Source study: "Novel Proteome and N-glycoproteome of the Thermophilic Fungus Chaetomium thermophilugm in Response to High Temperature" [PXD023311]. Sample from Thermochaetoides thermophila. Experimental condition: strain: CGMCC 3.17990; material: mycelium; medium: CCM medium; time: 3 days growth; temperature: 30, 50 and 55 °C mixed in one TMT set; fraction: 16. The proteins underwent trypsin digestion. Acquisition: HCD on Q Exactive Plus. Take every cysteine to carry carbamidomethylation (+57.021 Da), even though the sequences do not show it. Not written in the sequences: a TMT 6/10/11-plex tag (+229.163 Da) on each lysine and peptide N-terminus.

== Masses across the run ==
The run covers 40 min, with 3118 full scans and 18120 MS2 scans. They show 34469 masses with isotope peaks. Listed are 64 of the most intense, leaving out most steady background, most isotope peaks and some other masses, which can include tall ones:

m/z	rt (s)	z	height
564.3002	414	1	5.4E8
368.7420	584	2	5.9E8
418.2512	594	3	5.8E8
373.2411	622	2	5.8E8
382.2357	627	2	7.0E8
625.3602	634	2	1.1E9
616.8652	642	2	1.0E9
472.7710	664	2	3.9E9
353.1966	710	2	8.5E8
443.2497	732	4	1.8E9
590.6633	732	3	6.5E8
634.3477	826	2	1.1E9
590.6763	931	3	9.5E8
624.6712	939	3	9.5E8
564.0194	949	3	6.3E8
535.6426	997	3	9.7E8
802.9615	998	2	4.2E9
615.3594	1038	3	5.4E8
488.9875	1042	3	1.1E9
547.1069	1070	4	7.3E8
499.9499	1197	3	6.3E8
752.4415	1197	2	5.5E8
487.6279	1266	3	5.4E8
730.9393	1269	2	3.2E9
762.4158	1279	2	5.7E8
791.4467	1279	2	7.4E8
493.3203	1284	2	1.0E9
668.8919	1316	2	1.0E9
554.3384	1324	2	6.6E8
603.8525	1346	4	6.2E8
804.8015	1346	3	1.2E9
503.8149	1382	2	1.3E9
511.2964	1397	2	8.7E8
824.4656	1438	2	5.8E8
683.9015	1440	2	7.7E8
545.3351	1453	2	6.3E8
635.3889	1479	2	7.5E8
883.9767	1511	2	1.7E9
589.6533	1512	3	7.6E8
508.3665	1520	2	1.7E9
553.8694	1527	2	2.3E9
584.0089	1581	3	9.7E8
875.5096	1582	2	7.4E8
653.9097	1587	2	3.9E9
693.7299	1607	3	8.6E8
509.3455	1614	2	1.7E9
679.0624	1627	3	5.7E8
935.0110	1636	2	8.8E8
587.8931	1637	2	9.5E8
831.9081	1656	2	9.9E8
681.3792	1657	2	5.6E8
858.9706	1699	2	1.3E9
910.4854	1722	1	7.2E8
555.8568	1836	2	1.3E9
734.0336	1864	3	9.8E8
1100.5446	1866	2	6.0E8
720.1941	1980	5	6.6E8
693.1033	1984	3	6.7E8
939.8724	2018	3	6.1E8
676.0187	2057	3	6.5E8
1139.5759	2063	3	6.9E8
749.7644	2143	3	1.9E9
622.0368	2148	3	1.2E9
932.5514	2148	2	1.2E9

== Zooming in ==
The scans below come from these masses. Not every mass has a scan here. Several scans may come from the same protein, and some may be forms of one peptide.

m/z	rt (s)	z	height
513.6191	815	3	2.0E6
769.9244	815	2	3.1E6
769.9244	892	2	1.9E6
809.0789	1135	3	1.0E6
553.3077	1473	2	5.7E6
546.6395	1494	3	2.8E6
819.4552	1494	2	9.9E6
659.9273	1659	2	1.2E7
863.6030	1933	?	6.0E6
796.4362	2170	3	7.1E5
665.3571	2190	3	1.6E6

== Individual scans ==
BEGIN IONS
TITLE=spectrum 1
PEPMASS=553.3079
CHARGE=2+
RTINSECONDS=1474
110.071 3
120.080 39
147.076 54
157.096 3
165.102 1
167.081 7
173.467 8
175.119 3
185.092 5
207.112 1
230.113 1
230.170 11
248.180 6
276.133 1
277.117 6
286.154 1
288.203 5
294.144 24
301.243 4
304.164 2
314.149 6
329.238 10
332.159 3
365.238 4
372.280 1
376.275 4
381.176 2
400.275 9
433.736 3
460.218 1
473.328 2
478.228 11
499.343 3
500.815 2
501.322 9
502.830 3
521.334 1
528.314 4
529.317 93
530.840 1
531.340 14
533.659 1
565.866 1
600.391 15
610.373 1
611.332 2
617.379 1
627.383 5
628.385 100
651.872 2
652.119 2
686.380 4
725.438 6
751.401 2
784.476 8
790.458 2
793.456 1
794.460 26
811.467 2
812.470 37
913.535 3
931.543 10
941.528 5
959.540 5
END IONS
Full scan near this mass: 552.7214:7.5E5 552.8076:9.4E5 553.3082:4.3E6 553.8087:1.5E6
Match: VAEVPSFQ
Posterior probability: 99%
Protein: Glucanase (CTHT_0050750, G0SD43, Chaetomium thermophilum)
Ions assigned:
y1: 147.076
y2: 294.144
y3: 381.176
y4: 478.228
b1: 329.238
b2: 400.275
b3: 529.317
b4: 628.385
b5: 725.438
b6: 812.470
b7: 959.540
y2-H2O: 276.133
y2-NH3: 277.117
y4-H2O: 460.218
b4-H2O: 610.373
b6-H2O: 794.460
b7-H2O: 941.528
a1: 301.243
a2: 372.280
a3: 501.322
a4: 600.391
a6: 784.476
a7: 931.543
internal PS-CO: 157.096
internal PS-H2O: 167.081
internal PS: 185.092
internal PSF-H2O: 314.149
internal PSF: 332.159
imm. F: 120.080
tag ion: 230.170

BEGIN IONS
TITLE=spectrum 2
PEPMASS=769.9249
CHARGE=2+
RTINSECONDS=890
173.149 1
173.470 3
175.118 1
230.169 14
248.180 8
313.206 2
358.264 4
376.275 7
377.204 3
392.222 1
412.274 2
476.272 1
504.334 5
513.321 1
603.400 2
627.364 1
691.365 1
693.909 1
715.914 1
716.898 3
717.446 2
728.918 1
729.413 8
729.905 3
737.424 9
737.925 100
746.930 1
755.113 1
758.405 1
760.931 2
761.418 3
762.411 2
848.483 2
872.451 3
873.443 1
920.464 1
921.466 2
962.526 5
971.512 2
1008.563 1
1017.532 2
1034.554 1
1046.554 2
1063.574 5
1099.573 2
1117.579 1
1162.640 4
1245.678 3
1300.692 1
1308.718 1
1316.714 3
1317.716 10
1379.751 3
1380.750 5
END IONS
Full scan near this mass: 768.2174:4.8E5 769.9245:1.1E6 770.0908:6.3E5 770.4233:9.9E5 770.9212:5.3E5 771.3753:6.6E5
Match: M[+15.9949]VTNMNVQK
Posterior probability: 99%
Protein: Glucanase (CTHT_0050750, G0SD43, Chaetomium thermophilum)
Ions assigned:
y1: 376.275
y2: 504.334
y3: 603.400
y4: 717.446
y5: 848.483
y6: 962.526
y7: 1063.574
y8: 1162.640
b1: 377.204
b2: 476.272
b4: 691.365
y1-H2O: 358.264
y7-NH3: 1046.554
b2-CH4SO: 412.274
b3-CH4SO: 513.321
b4-CH4SO: 627.364
b5-CH4SO: 758.405
b6-CH4SO: 872.451
b7-CH4SO: 971.512
b8-CH4SO: 1099.573
prec-CH4SO^2: 737.925
tag ion: 230.169

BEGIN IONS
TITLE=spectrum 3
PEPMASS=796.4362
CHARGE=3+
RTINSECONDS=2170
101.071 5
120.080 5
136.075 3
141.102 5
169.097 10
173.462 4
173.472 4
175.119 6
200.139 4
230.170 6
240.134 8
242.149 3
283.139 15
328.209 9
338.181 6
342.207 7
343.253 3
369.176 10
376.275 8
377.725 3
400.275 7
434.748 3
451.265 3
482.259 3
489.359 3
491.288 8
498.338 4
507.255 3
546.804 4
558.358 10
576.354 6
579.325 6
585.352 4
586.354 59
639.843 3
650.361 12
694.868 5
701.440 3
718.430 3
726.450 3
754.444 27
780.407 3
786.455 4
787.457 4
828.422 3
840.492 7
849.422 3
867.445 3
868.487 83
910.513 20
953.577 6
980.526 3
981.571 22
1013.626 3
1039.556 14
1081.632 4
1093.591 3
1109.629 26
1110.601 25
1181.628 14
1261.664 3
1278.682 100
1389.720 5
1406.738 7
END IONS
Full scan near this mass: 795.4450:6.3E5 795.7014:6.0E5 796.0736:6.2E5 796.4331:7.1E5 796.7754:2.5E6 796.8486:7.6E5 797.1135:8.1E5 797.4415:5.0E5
Match: LGWPANIQPAAELFAQIYR
Posterior probability: 99%
Protein: Glucanase (CTHT_0050750, G0SD43, Chaetomium thermophilum)
Ions assigned:
y1: 175.119
y2: 338.181
y3: 451.265
y4: 579.325
y5: 650.361
y7: 910.513
y8: 1039.556
y9: 1110.601
y10: 1181.628
y11: 1278.682
y11^2: 639.843
y12: 1406.738
b1: 343.253
b2: 400.275
b3: 586.354
b5: 754.444
b6: 868.487
b7: 981.571
b8: 1109.629
y6-NH3: 780.407
y11-NH3: 1261.664
y12-NH3: 1389.720
y12-H2O^2: 694.868
a3: 558.358
a5: 726.450
a6: 840.492
a7: 953.577
a8: 1081.632
internal PA-CO: 141.102
internal PA: 169.097
internal PAA: 240.134
internal IQ: 242.149
internal PAN: 283.139
internal PAAE: 369.176
internal PAAEL: 482.259
imm. Q: 101.071
imm. F: 120.080
imm. Y: 136.075
tag ion: 230.170

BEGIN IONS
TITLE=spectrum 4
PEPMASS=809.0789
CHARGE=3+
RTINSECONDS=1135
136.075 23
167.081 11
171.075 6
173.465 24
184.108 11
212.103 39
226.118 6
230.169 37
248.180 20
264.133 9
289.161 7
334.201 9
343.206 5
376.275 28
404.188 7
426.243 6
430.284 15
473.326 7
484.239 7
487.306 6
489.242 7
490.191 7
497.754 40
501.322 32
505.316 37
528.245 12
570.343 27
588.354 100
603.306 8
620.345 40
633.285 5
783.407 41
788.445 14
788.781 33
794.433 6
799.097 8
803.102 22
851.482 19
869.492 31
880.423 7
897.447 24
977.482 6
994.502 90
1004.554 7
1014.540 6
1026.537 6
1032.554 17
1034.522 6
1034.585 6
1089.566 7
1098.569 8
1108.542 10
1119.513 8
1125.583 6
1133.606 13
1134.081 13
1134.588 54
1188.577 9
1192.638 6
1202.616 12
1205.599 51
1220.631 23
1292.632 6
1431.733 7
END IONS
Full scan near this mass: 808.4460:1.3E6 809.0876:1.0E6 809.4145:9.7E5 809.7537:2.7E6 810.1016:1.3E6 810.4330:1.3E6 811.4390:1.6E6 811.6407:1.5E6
Match: SIASPPSYTSPNPNYDEK
Posterior probability: 99%
Protein: Glucanase (CTHT_0050750, G0SD43, Chaetomium thermophilum)
Ions assigned:
y1: 376.275
y2: 505.316
y3: 620.345
y4: 783.407
y5: 897.447
y6: 994.502
y6^2: 497.754
y7: 1108.542
y8: 1205.599
y8^2: 603.306
y9: 1292.632
b2: 430.284
b3: 501.322
b4: 588.354
b7: 869.492
b8: 1032.554
b9: 1133.606
b10: 1220.631
b12: 1431.733
y2-H2O: 487.306
y5-NH3: 880.423
y6-NH3: 977.482
y6-NH3^2: 489.242
y8-NH3: 1188.577
b4-H2O: 570.343
b7-H2O: 851.482
b8-H2O: 1014.540
b10-H2O: 1202.616
a3: 473.326
a8: 1004.554
a10: 1192.638
internal PN-CO: 184.108
internal PN: 212.103
internal PNYD: 490.191
internal PPSYTS: 633.285
imm. Y: 136.075
tag ion: 230.169

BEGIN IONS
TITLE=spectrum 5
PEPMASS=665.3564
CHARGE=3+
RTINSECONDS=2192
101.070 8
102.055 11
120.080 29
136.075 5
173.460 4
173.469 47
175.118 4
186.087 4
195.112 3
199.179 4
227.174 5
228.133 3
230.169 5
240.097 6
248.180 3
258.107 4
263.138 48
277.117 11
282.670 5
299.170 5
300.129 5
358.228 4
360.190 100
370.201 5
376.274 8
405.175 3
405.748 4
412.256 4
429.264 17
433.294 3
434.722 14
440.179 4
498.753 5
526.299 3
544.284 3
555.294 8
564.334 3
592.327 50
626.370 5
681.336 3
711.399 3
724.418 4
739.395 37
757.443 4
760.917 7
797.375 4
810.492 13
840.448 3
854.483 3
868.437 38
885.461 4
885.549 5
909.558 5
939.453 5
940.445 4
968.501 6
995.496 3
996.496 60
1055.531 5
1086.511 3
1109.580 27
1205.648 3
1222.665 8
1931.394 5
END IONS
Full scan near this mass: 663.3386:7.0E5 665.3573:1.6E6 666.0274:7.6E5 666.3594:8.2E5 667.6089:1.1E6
Match: QAYFEQLLINANPPF
Posterior probability: 99%
Protein: Glucanase (CTHT_0050750, G0SD43, Chaetomium thermophilum)
Ions assigned:
y2: 263.138
y3: 360.190
b1: 358.228
b2: 429.264
b3: 592.327
b4: 739.395
b5: 868.437
b6: 996.496
b7: 1109.580
b8: 1222.665
b8-NH3: 1205.648
a3: 564.334
a4: 711.399
a5: 840.448
a6: 968.501
internal NA: 186.087
internal PP: 195.112
internal LL-CO: 199.179
internal LL: 227.174
internal IN: 228.133
internal EQ-H2O: 240.097
internal EQ: 258.107
internal FE: 277.117
internal INA: 299.170
internal NAN: 300.129
internal FEQ: 405.175
internal LINA: 412.256
internal YFE: 440.179
imm. Q: 101.070
imm. E: 102.055
imm. F: 120.080
imm. Y: 136.075
tag ion: 230.169

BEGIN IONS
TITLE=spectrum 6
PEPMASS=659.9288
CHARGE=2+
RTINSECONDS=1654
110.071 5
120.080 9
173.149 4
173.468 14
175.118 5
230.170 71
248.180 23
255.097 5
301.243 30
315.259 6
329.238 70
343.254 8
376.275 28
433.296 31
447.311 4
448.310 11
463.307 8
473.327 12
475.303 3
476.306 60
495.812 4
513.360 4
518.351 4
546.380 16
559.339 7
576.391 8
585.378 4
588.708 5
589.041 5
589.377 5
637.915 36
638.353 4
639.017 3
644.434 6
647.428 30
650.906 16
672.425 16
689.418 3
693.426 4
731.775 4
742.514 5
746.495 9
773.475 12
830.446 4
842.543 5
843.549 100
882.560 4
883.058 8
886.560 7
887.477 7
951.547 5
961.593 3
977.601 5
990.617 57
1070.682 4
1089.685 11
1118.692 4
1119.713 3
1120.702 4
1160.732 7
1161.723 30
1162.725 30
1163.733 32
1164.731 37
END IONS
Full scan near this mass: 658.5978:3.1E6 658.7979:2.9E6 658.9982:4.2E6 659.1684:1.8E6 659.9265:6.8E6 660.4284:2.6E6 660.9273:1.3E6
Match: VFPVTLGK
Posterior probability: 99%
Protein: ribonuclease Z (CTHT_0022280, G0S423, Chaetomium thermophilum)
Ions assigned:
y1: 376.275
y2: 433.296
y3: 546.380
y4: 647.428
y5: 746.495
y6: 843.549
y7: 990.617
y7^2: 495.812
b1: 329.238
b2: 476.306
b4: 672.425
b5: 773.475
b6: 886.560
a1: 301.243
a2: 448.310
a4: 644.434
imm. F: 120.080
tag ion: 230.170

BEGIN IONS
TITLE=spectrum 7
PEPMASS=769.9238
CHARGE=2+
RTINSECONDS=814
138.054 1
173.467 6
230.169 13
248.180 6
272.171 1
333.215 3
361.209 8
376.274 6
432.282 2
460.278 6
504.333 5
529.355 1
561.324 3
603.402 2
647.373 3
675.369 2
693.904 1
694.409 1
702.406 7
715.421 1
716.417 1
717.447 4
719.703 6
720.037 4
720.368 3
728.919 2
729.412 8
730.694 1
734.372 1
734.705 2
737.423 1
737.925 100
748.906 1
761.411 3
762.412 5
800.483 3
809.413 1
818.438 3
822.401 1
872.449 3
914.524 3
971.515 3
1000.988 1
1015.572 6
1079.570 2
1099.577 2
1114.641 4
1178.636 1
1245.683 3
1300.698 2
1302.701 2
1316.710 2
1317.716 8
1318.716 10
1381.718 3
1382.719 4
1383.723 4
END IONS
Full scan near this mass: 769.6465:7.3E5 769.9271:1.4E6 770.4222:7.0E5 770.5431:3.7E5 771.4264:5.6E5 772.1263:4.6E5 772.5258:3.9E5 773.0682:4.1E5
The same precursor as scan 2. A modification may sit on another residue here, which would move the fragments between the two sites. Recurring here: that scan's y1, y2, y3 and y4.
Match: MVTNM[+15.9949]NVQK
Posterior probability: 99%
Protein: Glucanase (CTHT_0050750, G0SD43, Chaetomium thermophilum)
Ions assigned:
y1: 376.274
y2: 504.333
y3: 603.402
y4: 717.447
y7: 1079.570
y8: 1178.636
b1: 361.209
b2: 460.278
b3: 561.324
b4: 675.369
b5: 822.401
y5-CH4SO: 800.483
y6-CH4SO: 914.524
y7-CH4SO: 1015.572
y8-CH4SO: 1114.641
b6-CH4SO: 872.449
b7-CH4SO: 971.515
b8-CH4SO: 1099.577
a1: 333.215
a2: 432.282
a4: 647.373
prec-CH4SO^2: 737.925
prec-NH3^2: 761.411
tag ion: 230.169

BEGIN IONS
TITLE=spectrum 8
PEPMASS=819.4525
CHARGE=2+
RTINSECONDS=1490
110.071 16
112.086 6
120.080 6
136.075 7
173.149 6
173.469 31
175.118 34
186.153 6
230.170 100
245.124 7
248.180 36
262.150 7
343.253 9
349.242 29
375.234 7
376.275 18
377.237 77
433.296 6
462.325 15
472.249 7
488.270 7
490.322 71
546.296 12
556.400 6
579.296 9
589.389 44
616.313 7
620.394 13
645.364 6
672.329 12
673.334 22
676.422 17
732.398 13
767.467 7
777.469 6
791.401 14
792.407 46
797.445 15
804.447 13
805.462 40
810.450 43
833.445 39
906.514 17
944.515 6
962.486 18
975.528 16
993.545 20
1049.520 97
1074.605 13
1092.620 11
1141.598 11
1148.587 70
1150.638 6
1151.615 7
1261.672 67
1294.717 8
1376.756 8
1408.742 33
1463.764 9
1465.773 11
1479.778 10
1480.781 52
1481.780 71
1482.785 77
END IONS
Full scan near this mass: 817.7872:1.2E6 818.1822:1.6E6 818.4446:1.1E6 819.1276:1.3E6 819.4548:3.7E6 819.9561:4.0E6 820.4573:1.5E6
Match: FLVSETSVGNISR
Posterior probability: 99%
Protein: Mitochondrial GTPase 2-like protein (CTHT_0030040, G0S8I8, Chaetomium thermophilum)
Ions assigned:
y1: 175.118
y2: 262.150
y3: 375.234
y5: 546.296
y6: 645.364
y7: 732.398
y8: 833.445
y9: 962.486
y10: 1049.520
y11: 1148.587
y12: 1261.672
b1: 377.237
b2: 490.322
b3: 589.389
b4: 676.422
b5: 805.462
b6: 906.514
b7: 993.545
b8: 1092.620
b11: 1376.756
y2-NH3: 245.124
y4-NH3: 472.249
b7-H2O: 975.528
b8-H2O: 1074.605
a1: 349.242
a2: 462.325
a5: 777.469
prec-H2O^2: 810.450
imm. R-NH3: 112.086
imm. F: 120.080
tag ion: 230.170

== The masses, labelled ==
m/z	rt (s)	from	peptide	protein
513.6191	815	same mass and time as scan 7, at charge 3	MVTNM[+15.9949]NVQK	Glucanase (G0SD43)
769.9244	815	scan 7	MVTNM[+15.9949]NVQK	Glucanase (G0SD43)
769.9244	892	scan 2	M[+15.9949]VTNMNVQK	Glucanase (G0SD43)
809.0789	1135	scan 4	SIASPPSYTSPNPNYDEK	Glucanase (G0SD43)
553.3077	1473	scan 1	VAEVPSFQ	Glucanase (G0SD43)
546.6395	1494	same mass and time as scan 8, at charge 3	FLVSETSVGNISR	Mitochondrial GTPase 2-like protein (G0S8I8)
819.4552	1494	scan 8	FLVSETSVGNISR	Mitochondrial GTPase 2-like protein (G0S8I8)
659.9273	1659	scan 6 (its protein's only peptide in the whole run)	VFPVTLGK	ribonuclease Z (G0S423) (rests on one peptide)
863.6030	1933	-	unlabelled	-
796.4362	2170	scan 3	LGWPANIQPAAELFAQIYR	Glucanase (G0SD43)
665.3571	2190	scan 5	QAYFEQLLINANPPF	Glucanase (G0SD43)

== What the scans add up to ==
- Scans 1, 2, 3, 4, 5 and 7: 5 peptides of Glucanase (CTHT_0050750, G0SD43, Chaetomium thermophilum). These scans cover residues 155-162, 257-265, 301-319, 341-358 and 462-476 of its 476 residues.